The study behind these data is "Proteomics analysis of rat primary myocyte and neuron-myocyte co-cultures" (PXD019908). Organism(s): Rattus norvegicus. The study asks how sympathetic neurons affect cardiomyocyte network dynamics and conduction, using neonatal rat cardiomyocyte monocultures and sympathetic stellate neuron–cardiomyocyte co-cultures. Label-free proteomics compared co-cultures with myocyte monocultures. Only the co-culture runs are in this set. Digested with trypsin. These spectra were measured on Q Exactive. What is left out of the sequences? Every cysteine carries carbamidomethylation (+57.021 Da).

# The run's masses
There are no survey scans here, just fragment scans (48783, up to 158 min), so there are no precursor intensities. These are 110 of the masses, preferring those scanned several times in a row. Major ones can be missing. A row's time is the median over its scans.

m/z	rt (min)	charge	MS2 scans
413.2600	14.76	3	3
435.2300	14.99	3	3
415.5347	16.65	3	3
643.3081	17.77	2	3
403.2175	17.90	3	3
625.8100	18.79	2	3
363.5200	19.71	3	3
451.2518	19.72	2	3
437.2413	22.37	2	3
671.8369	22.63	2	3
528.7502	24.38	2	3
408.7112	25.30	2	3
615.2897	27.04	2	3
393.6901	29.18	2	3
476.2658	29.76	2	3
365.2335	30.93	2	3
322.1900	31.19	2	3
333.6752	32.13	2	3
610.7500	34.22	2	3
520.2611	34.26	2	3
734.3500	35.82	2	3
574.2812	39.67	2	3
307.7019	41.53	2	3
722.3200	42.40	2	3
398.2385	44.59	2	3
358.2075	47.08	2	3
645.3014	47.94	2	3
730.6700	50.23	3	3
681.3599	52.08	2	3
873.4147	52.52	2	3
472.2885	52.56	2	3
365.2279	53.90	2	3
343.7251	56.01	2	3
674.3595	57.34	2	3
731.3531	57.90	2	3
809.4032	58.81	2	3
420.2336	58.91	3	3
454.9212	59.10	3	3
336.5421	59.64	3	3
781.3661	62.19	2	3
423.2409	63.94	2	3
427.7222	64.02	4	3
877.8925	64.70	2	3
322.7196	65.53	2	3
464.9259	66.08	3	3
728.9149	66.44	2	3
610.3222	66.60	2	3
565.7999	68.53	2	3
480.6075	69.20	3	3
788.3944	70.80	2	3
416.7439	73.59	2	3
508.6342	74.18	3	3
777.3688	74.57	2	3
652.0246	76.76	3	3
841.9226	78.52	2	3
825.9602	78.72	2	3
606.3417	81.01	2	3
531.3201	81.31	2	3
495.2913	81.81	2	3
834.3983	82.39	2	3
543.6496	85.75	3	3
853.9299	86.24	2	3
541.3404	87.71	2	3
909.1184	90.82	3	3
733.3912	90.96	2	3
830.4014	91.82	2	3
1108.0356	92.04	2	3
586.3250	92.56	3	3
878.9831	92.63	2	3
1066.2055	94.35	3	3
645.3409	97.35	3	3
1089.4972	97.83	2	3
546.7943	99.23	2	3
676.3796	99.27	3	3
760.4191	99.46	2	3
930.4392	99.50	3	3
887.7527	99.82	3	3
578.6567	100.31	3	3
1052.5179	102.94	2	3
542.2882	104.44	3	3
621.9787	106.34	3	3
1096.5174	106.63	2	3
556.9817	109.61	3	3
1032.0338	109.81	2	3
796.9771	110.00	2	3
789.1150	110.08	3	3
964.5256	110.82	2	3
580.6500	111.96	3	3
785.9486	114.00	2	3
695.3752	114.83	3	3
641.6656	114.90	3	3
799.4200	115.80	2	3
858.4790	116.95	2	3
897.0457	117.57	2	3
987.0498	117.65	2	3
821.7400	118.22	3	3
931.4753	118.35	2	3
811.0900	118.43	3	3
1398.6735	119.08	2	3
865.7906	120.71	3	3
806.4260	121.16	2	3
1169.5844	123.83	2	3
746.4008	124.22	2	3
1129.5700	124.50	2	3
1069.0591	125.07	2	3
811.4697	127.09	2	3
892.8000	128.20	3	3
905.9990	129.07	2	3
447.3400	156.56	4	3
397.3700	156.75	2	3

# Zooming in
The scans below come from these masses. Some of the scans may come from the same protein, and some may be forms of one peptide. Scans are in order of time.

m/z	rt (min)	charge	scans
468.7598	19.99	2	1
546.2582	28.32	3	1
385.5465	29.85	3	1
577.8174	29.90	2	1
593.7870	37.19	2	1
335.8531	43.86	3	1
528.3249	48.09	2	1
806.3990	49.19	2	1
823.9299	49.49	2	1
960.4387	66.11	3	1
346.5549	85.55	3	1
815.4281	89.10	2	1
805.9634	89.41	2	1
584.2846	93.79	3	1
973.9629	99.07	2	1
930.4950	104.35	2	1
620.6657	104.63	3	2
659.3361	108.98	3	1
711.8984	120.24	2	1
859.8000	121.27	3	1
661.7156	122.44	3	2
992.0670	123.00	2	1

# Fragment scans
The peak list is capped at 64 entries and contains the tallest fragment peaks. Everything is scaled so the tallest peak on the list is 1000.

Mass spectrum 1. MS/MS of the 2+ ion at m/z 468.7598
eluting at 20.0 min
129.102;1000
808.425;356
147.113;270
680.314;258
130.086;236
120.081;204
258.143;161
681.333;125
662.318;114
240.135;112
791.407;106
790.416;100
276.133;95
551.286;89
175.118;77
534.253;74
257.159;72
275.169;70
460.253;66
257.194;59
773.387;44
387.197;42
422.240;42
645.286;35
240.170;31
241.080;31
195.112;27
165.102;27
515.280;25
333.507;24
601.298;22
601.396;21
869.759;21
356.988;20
Candidate peptides:
1. KKEEFQK, 0.90
Peak annotations:
129.102,y_1-H2O
808.425,y_6
147.113,y_1
680.314,y_5
130.086,y_1-NH3
120.081,imm. F
258.143,b_4++
662.318,y_5-H2O
791.407,y_6-NH3
790.416,b_6
276.133,internal FQ
551.286,y_4
534.253,y_4-NH3
257.159,y_2-H2O
275.169,y_2
460.253,p-NH3++
257.194,b_2
773.387,b_6-NH3
387.197,b_6-NH3++
422.240,y_3
240.170,b_2-NH3
515.280,b_4

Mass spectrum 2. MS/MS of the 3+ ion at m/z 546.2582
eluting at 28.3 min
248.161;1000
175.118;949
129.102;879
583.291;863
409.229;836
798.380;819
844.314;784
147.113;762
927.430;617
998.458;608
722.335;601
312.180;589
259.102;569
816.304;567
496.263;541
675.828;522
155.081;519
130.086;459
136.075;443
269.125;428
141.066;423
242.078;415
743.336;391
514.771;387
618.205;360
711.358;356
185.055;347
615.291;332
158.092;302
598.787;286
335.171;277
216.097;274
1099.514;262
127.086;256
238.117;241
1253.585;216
Candidate peptides:
1. ASQPGPTAESQSSPHR, 0.99
Source protein: Erythrocyte membrane protein band 4.1-like 2 (Epb41l2, A0A0G2K162)
Peak annotations:
175.118,y_1
583.291,y_5
409.229,y_3
798.380,y_7
927.430,y_8
998.458,y_9
312.180,y_2
496.263,y_4
675.828,y_13++
155.081,internal PG
269.125,b_3-H2O
141.066,b_2-H2O
711.358,y_6
158.092,y_1-NH3
598.787,y_11++
216.097,internal SQ
1099.514,y_10
127.086,internal PG-CO
1253.585,y_12

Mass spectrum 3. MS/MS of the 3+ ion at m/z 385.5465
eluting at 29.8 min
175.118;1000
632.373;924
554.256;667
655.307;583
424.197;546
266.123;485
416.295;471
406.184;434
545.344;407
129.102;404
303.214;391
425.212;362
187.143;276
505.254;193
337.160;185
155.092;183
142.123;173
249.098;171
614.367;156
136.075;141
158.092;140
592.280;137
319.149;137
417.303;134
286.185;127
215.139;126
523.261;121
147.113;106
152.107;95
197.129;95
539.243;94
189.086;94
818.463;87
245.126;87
Candidate peptides:
1. HQASVSELKR, 0.99
Source protein: Erythrocyte membrane protein band 4.1-like 2 (Epb41l2, A0A0G2K162)
Peak annotations:
175.118,y_1
632.373,y_5
424.197,b_4
266.123,b_2
416.295,y_3
406.184,b_4-H2O
545.344,y_4
303.214,y_2
505.254,b_5-H2O
337.160,b_3
249.098,b_2-NH3
614.367,y_5-H2O
158.092,y_1-NH3
592.280,b_6-H2O
319.149,b_3-H2O
286.185,y_2-NH3
523.261,b_5
818.463,y_7

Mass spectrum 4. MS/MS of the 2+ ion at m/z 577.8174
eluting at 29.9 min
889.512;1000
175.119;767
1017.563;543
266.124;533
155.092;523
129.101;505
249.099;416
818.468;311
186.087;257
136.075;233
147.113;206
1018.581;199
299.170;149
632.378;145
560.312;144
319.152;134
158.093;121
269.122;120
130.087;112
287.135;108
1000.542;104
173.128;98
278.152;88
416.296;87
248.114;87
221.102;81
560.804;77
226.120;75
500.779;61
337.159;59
The same neutral mass as scan 3, at another charge and at about the same time. Shared peaks include scan 3's b_2, b_3, y_1, y_3, y_5 and y_7.
Candidate peptides:
1. HQASVSELKR, 0.99
Source protein: Erythrocyte membrane protein band 4.1-like 2 (Epb41l2, A0A0G2K162)
Peak annotations:
889.512,y_8
175.119,y_1
1017.563,y_9
266.124,b_2
249.099,b_2-NH3
818.468,y_7
632.378,y_5
319.152,b_3-H2O
158.093,y_1-NH3
269.122,internal QAS-H2O
287.135,internal QAS
1000.542,y_9-NH3
416.296,y_3
248.114,b_2-H2O
500.779,y_9-NH3++
337.159,b_3

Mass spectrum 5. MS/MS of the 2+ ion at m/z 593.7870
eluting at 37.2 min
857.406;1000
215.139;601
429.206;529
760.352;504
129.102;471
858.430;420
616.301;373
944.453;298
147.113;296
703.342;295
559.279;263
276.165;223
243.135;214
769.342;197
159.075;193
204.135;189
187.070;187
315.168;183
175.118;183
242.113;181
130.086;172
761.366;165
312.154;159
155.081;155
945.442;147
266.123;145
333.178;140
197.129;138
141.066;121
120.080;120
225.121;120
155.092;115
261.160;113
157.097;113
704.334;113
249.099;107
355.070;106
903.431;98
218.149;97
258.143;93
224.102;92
Candidate peptides:
1. ELSPGSGPGETR, 0.99
Source protein: Erythrocyte membrane protein band 4.1-like 2 (Epb41l2, A0A0G2K162)
Peak annotations:
857.406,y_9
215.139,a_2
429.206,y_9++
760.352,y_8
616.301,y_6
559.279,y_5
276.165,y_2
243.135,b_2
159.075,internal GE-CO
187.070,internal GE
175.118,y_1
242.113,internal SPG
312.154,b_3-H2O
155.081,internal PG
225.121,b_2-H2O
224.102,internal SPG-H2O

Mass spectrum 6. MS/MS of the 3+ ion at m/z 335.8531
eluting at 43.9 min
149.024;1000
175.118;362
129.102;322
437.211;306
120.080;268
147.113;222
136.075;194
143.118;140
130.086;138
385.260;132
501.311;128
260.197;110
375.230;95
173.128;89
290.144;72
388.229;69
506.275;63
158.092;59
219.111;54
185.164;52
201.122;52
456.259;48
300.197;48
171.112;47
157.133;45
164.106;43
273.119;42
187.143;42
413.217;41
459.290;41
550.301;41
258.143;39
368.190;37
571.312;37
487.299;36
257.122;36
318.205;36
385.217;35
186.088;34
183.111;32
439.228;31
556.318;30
Candidate peptides:
1. AKGQALFDR, 0.99
Source protein: Erythrocyte membrane protein band 4.1-like 2 (Epb41l2, A0A0G2K162)
Peak annotations:
175.118,y_1
437.211,y_3
120.080,b_3-H2O++
290.144,y_2
158.092,y_1-NH3
219.111,y_3++
456.259,b_5
273.119,y_2-NH3
550.301,y_4
368.190,b_4-NH3
257.122,internal GQA
385.217,b_4
183.111,b_2-NH3
439.228,b_5-NH3

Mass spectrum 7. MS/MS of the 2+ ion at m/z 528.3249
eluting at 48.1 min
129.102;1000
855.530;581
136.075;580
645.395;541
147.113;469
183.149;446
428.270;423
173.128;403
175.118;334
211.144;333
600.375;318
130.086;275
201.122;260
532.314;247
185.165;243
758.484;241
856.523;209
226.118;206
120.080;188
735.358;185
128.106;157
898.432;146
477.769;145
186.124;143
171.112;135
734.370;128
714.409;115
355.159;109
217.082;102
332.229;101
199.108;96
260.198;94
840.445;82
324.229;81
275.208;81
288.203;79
Candidate peptides:
1. VTPLLAEGKK, 0.99
Source protein: Erythrocyte membrane protein band 4.1-like 2 (Epb41l2, A0A0G2K162)
Peak annotations:
129.102,y_1-H2O
855.530,y_8
645.395,y_6
147.113,y_1
428.270,y_8++
173.128,a_2
130.086,y_1-NH3
201.122,b_2
532.314,y_5
758.484,y_7
332.229,y_3
324.229,internal PLL
275.208,y_2

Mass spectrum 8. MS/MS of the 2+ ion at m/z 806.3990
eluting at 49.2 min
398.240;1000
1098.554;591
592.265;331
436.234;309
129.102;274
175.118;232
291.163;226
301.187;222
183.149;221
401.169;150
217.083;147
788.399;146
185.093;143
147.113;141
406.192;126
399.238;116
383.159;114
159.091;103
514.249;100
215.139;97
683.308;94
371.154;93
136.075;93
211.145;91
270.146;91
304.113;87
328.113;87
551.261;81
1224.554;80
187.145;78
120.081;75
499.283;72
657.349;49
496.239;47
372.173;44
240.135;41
Candidate peptides:
1. TDSPLPSEQASTPPGK, 0.90
Source protein: Transmembrane protein 115 (Predicted) (Tmem115, A6I2X2)
Peak annotations:
398.240,y_4
1098.554,y_11
129.102,y_1-H2O
301.187,y_3
183.149,internal PL-CO
401.169,b_4
217.083,b_2
185.093,internal SP
147.113,y_1
383.159,b_4-H2O
514.249,b_5
211.145,internal PL
304.113,b_3
499.283,y_5
657.349,y_7
496.239,b_5-H2O

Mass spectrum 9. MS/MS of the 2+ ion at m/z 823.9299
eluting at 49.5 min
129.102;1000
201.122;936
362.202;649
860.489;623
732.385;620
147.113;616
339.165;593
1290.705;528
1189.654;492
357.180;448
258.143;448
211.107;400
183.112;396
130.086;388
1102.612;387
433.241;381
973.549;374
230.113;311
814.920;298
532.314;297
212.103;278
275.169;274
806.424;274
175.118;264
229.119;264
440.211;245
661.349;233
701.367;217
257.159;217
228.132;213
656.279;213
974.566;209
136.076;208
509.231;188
Candidate peptides:
1. EVQTSELKAEVASQK, 0.99
Source protein: Erythrocyte membrane protein band 4.1-like 2 (Epb41l2, A0A0G2K162)
Peak annotations:
129.102,y_1-H2O
201.122,a_2
362.202,y_3
860.489,y_8
732.385,y_7
147.113,y_1
339.165,b_3-H2O
1290.705,y_12
1189.654,y_11
357.180,b_3
258.143,y_2-NH3
211.107,b_2-H2O
130.086,y_1-NH3
1102.612,y_10
433.241,y_4
973.549,y_9
230.113,internal QT
814.920,p-H2O++
532.314,y_5
212.103,internal QT-H2O
275.169,y_2
229.119,b_2
440.211,b_4-H2O
661.349,y_6
701.367,y_13-NH3++
656.279,b_6-H2O

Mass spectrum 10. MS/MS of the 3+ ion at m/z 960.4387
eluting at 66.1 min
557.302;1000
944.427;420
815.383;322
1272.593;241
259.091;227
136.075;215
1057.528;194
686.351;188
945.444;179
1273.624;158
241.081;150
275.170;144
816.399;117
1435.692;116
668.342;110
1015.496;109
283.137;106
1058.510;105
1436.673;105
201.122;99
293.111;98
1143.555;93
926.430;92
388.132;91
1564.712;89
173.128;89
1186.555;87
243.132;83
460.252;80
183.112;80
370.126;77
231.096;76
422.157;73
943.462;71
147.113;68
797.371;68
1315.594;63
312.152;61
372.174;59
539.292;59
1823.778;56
Candidate peptides:
1. VTEGTIREEQEYEEELEEEPGQGAK, 0.99
Source protein: Erythrocyte membrane protein band 4.1-like 2 (Epb41l2, A0A0G2K162)
Peak annotations:
557.302,y_6
944.427,y_9
815.383,y_8
1272.593,b_11
259.091,internal EE
136.075,imm. Y
1057.528,y_10
686.351,y_7
241.081,internal EE-H2O
275.170,y_3
1435.692,b_12
668.342,y_7-H2O
1015.496,b_9
283.137,internal PGQ
201.122,b_2
293.111,internal EY
1143.555,b_10
926.430,y_9-H2O
388.132,internal EEE
1564.712,b_13
173.128,a_2
1186.555,y_11
243.132,internal EL
460.252,y_5
183.112,b_2-H2O
370.126,internal EEE-H2O
231.096,internal TE
422.157,internal EYE
147.113,y_1
797.371,y_8-H2O
1315.594,y_12
312.152,b_3-H2O
372.174,internal EEL

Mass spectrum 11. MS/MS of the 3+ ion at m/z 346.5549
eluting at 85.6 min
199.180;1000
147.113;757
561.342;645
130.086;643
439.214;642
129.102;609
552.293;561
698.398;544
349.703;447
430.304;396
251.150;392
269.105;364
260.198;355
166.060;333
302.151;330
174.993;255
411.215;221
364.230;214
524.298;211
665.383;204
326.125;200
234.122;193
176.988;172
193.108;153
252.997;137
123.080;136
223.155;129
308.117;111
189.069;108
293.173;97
Candidate peptides:
1. LLIHMGLLK, 0.99
Source protein: Ran GTPase-activating protein 1 (Rangap1, A0A0G2K5R3)
Peak annotations:
199.180,a_2
147.113,y_1
561.342,y_5
130.086,y_1-NH3
439.214,internal IHMG
129.102,y_1-H2O
698.398,y_6
349.703,y_6++
430.304,y_4
251.150,internal IH
269.105,internal HM
260.198,y_2
302.151,internal MGL
665.383,b_6
326.125,internal HMG
223.155,internal IH-CO
189.069,internal MG

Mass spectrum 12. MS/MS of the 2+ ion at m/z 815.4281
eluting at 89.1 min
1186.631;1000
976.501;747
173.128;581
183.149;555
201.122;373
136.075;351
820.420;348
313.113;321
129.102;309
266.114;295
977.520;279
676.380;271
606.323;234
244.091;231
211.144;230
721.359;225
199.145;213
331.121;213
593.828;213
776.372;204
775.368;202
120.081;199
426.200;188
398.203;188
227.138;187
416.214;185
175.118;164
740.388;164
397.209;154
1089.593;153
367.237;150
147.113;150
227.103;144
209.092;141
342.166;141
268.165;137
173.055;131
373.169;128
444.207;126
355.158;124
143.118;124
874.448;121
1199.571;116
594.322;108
Candidate peptides:
1. SLDGAPIGVVDQSLMK, 0.99
Source protein: Erythrocyte membrane protein band 4.1-like 2 (Epb41l2, A0A0G2K162)
Peak annotations:
1186.631,y_11
976.501,y_9
173.128,a_2
183.149,internal PI-CO
201.122,b_2
820.420,y_7
313.113,internal DQS-H2O
129.102,y_1-H2O
606.323,y_5
244.091,internal DQ
211.144,internal PI
721.359,y_6
199.145,internal VV
331.121,internal DQS
593.828,y_11++
426.200,b_5-H2O
416.214,a_5
1089.593,y_10
147.113,y_1
268.165,internal PIG
173.055,internal DG
373.169,b_4
444.207,b_5
355.158,b_4-H2O

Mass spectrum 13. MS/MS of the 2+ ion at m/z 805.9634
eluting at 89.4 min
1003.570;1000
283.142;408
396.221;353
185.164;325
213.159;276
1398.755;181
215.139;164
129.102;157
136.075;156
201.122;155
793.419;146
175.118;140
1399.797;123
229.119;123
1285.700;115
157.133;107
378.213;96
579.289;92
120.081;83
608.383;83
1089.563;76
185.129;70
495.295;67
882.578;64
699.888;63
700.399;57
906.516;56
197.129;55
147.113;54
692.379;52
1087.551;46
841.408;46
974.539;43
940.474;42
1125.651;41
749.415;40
Candidate peptides: no peptide assigned

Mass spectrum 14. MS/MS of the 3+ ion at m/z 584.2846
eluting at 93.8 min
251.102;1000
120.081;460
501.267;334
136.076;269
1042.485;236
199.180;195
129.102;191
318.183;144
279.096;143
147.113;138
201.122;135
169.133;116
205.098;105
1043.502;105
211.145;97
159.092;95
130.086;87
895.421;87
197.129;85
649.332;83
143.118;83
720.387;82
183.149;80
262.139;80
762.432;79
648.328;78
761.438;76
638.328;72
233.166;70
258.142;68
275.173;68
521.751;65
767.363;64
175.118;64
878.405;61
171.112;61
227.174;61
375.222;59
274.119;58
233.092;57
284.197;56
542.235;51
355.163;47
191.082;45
Candidate peptides:
1. DYFGLIFQEHPEQK, 0.99
Source protein: Erythrocyte membrane protein band 4.1-like 2 (Epb41l2, A0A0G2K162)
Peak annotations:
251.102,a_2
120.081,imm. F
501.267,y_4
136.076,imm. Y
1042.485,y_8
199.180,internal LI-CO
129.102,y_1-H2O
318.183,internal FGL
279.096,b_2
147.113,y_1
205.098,internal FG
130.086,y_1-NH3
895.421,y_7
143.118,internal GL-CO
638.328,y_5
258.142,y_2-NH3
275.173,y_2
521.751,y_8++
767.363,y_6
878.405,y_7-NH3
171.112,internal GL
227.174,internal LI
284.197,internal GLI
542.235,internal FQEH
355.163,internal PEQ

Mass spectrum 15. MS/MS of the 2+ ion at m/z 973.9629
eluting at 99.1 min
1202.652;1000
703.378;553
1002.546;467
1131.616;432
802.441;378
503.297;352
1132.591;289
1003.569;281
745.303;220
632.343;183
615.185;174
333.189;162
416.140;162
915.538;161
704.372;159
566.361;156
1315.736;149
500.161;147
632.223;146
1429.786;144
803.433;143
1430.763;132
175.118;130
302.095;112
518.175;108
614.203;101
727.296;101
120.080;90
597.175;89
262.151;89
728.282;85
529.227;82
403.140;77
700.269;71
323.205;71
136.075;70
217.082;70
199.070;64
Candidate peptides:
1. DTN(+0.98)GENIAESLVAEGLASR, 0.95
Source protein: Staphylococcal nuclease domain-containing protein 1 (Snd1, Q66X93)
Peak annotations:
1202.652,y_12
703.378,y_7
1002.546,y_10
1131.616,y_11
802.441,y_8
503.297,y_5
745.303,b_7
632.343,y_6
615.185,b_6-NH3
333.189,y_3
915.538,y_9
1315.736,y_13
500.161,b_5-H2O
632.223,b_6
1429.786,y_14
175.118,y_1
518.175,b_5
614.203,b_6-H2O
727.296,b_7-H2O
262.151,y_2
728.282,b_7-NH3
217.082,b_2
199.070,b_2-H2O

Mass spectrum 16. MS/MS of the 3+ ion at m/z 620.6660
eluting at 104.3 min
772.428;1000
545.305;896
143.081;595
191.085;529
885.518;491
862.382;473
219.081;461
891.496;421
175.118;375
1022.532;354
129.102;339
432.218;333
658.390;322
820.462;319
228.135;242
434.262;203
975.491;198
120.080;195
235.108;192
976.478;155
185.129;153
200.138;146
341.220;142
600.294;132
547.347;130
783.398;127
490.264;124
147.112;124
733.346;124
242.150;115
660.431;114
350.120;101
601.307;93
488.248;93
Candidate peptides:
1. DFKVDQEIINIIQER, 0.99
Source protein: NADH dehydrogenase [ubiquinone] 1 beta subcomplex subunit 10 (Ndufb10, A6HCX0)
Peak annotations:
772.428,y_6
545.305,y_4
885.518,y_7
862.382,b_7
175.118,y_1
432.218,y_3
658.390,y_5
228.135,internal IN
434.262,y_7-H2O++
975.491,b_8
120.080,imm. F
235.108,a_2
200.138,internal IN-CO
490.264,b_4
733.346,b_6
242.150,internal IQ
488.248,b_8++

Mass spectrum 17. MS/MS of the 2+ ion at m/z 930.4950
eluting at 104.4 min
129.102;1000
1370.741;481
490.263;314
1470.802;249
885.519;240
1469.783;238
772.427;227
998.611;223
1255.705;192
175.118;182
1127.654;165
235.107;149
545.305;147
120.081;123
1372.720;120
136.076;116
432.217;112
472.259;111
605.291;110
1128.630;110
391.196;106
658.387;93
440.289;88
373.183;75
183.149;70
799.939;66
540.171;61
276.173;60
Same neutral mass as scan 16, in a different charge state and at about the same time. Recurring here: scan 16's b_4, y_1, y_3, y_4, y_5, y_6 and y_7.
Candidate peptides:
1. DFKVDQEIINIIQER, 0.99
Source protein: NADH dehydrogenase [ubiquinone] 1 beta subcomplex subunit 10 (Ndufb10, A6HCX0)
Peak annotations:
1370.741,y_11
490.263,b_4
885.519,y_7
1469.783,y_12
772.427,y_6
998.611,y_8
1255.705,y_10
175.118,y_1
1127.654,y_9
235.107,a_2
545.305,y_4
120.081,imm. F
432.217,y_3
472.259,b_4-H2O
605.291,b_5
391.196,b_3
658.387,y_5
373.183,b_3-H2O

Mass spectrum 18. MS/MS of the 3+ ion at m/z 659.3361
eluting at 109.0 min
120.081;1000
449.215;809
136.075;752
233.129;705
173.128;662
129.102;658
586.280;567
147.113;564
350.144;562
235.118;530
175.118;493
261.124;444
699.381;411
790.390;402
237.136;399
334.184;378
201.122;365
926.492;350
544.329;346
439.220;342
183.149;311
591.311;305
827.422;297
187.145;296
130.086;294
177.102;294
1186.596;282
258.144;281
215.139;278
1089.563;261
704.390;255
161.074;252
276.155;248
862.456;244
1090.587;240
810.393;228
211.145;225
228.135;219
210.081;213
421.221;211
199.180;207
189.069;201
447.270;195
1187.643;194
Candidate peptides:
1. DPHVPIMPYVQIFYEK, 0.99
Source protein: Hyaluronidase-1 (Hyal1, Q76HN1)
Peak annotations:
120.081,imm. F
449.215,b_4
136.075,imm. Y
233.129,internal PY-CO
129.102,y_1-H2O
586.280,y_4
147.113,y_1
350.144,b_3
235.118,internal PH
261.124,internal PY
699.381,y_5
790.390,b_7
237.136,internal HV
334.184,internal PHV
926.492,y_7
439.220,y_3
183.149,internal PI-CO
827.422,y_6
130.086,y_1-NH3
1186.596,y_9
258.144,y_2-H2O
1089.563,y_8
276.155,y_2
810.393,y_6-NH3
211.145,internal PI
228.135,internal VQ
421.221,a_4
447.270,internal HVPI

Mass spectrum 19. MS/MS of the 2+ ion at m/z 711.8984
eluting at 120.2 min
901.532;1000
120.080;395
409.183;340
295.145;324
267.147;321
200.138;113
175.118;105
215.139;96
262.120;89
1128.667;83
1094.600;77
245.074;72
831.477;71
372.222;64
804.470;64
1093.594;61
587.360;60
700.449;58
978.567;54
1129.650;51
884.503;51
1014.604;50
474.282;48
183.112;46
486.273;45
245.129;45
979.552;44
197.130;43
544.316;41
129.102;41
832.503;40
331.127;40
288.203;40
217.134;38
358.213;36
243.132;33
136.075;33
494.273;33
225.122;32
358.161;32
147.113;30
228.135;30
Candidate peptides:
1. FFNIPFLQLQR, 0.99
Source protein: Rab-like protein 6 (Rabl6, A6JT87)
Peak annotations:
901.532,y_7
120.080,imm. F
409.183,b_3
295.145,b_2
267.147,a_2
200.138,internal NI-CO
175.118,y_1
262.120,internal FN
1128.667,y_9
804.470,y_6
884.503,y_7-NH3
1014.604,y_8
486.273,internal PFLQ
245.129,internal PF
544.316,y_4
217.134,internal PF-CO
358.213,internal IPF
228.135,internal NI

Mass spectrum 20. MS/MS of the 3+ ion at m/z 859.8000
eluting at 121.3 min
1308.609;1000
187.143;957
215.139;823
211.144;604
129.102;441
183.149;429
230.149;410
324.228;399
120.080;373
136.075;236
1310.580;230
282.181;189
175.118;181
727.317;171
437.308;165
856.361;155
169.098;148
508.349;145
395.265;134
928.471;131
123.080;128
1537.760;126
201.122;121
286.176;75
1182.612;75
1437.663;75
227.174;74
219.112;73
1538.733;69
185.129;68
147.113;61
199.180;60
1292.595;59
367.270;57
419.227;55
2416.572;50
Candidate peptides:
1. TLAPLLLAFVTKPNGALESCSFAR with an M+1 precursor, 0.90
Source protein: Ran GTPase-activating protein 1 (Rangap1, A0A0G2K5R3)
Peak annotations:
1308.609,y_12
187.143,a_2
215.139,b_2
211.144,internal PL
183.149,internal PL-CO
230.149,internal TK
324.228,internal PLL
120.080,imm. F
282.181,internal LAP
175.118,y_1
727.317,y_6
856.361,y_7
169.098,internal AP
508.349,internal PLLLA
395.265,internal LAPL
1537.760,y_14
201.122,internal VT
286.176,b_3
227.174,internal LL
219.112,internal AF
185.129,internal LA
199.180,internal LL-CO
419.227,internal AFVT

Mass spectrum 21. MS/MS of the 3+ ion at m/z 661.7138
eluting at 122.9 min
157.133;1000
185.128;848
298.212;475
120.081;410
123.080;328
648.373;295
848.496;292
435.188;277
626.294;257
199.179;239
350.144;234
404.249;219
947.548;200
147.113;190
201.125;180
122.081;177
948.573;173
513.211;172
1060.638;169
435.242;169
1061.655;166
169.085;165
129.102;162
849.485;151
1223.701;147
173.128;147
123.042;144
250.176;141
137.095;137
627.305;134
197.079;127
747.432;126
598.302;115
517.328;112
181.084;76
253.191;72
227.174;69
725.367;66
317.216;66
Candidate peptides:
1. ALLLPDHYLVTVMLSGIK, 0.99
Source protein: Staphylococcal nuclease domain-containing protein 1 (Snd1, Q66X93)
Peak annotations:
157.133,a_2
185.128,b_2
298.212,b_3
648.373,y_6
848.496,y_8
626.294,internal PDHYL
199.179,internal LL-CO
350.144,internal PDH
404.249,y_4
947.548,y_9
147.113,y_1
1060.638,y_10
129.102,y_1-H2O
1223.701,y_11
747.432,y_7
517.328,y_5
227.174,internal LL
317.216,y_3

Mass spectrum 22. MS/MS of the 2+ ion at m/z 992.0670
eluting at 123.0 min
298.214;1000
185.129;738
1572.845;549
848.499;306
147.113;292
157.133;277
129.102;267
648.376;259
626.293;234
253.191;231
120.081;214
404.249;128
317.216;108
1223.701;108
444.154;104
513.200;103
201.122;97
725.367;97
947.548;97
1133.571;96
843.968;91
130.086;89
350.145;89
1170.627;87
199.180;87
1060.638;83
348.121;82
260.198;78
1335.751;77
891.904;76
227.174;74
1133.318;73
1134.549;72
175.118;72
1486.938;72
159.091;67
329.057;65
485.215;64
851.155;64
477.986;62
The same neutral mass as scan 21, at another charge and at about the same time. The peaks in common include scan 21's y_1, y_3, y_4, y_6, y_8, y_9, y_10 and y_11.
Candidate peptides:
1. ALLLPDHYLVTVMLSGIK, 0.99
Source protein: Staphylococcal nuclease domain-containing protein 1 (Snd1, Q66X93)
Peak annotations:
298.214,b_3
185.129,b_2
1572.845,y_14
848.499,y_8
147.113,y_1
157.133,a_2
129.102,y_1-H2O
648.376,y_6
626.293,internal PDHYL
404.249,y_4
317.216,y_3
1223.701,y_11
201.122,internal VT
947.548,y_9
130.086,y_1-NH3
350.145,internal PDH
199.180,internal LL-CO
1060.638,y_10
260.198,y_2
1335.751,b_12
227.174,internal LL

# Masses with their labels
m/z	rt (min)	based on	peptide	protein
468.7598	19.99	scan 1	KKEEFQK	-
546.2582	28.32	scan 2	ASQPGPTAESQSSPHR	Epb41l2
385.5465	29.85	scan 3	HQASVSELKR	Epb41l2
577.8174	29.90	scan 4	HQASVSELKR	Epb41l2
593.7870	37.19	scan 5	ELSPGSGPGETR	Epb41l2
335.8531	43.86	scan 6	AKGQALFDR	Epb41l2
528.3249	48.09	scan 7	VTPLLAEGKK	Epb41l2
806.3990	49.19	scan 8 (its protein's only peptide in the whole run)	TDSPLPSEQASTPPGK	Tmem115 (rests on one peptide)
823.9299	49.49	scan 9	EVQTSELKAEVASQK	Epb41l2
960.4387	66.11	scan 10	VTEGTIREEQEYEEELEEEPGQGAK	Epb41l2
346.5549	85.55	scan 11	LLIHMGLLK	Rangap1
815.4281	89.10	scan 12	SLDGAPIGVVDQSLMK	Epb41l2
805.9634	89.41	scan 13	no label	-
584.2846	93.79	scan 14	DYFGLIFQEHPEQK	Epb41l2
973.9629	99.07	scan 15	DTN(+0.98)GENIAESLVAEGLASR	Snd1
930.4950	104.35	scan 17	DFKVDQEIINIIQER	Ndufb10
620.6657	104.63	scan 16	DFKVDQEIINIIQER	Ndufb10
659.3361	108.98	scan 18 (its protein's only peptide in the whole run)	DPHVPIMPYVQIFYEK	Hyal1 (rests on one peptide)
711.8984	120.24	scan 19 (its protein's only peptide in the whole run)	FFNIPFLQLQR	Rabl6 (rests on one peptide)
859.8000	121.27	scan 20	TLAPLLLAFVTKPNGALESCSFAR with an M+1 precursor	Rangap1
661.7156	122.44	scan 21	ALLLPDHYLVTVMLSGIK	Snd1
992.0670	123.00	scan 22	ALLLPDHYLVTVMLSGIK	Snd1

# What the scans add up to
- Scans 2, 3, 4, 5, 6, 7, 9, 10, 12 and 14: 9 peptides of Erythrocyte membrane protein band 4.1-like 2 (Epb41l2, A0A0G2K162). These scans cover residues 46-61, 191-205, 233-241, 252-265, 545-560, 595-604, 636-645, 757-768 and 805-829 of its 1048 residues.
- Scans 11 and 20: 2 peptides of Ran GTPase-activating protein 1 (Rangap1, A0A0G2K5R3). These scans cover residues 563-571 and 601-624 of its 634 residues.
- Scans 15, 21 and 22: 2 peptides of Staphylococcal nuclease domain-containing protein 1 (Snd1, Q66X93). These scans cover residues 116-134 and 209-226 of its 909 residues.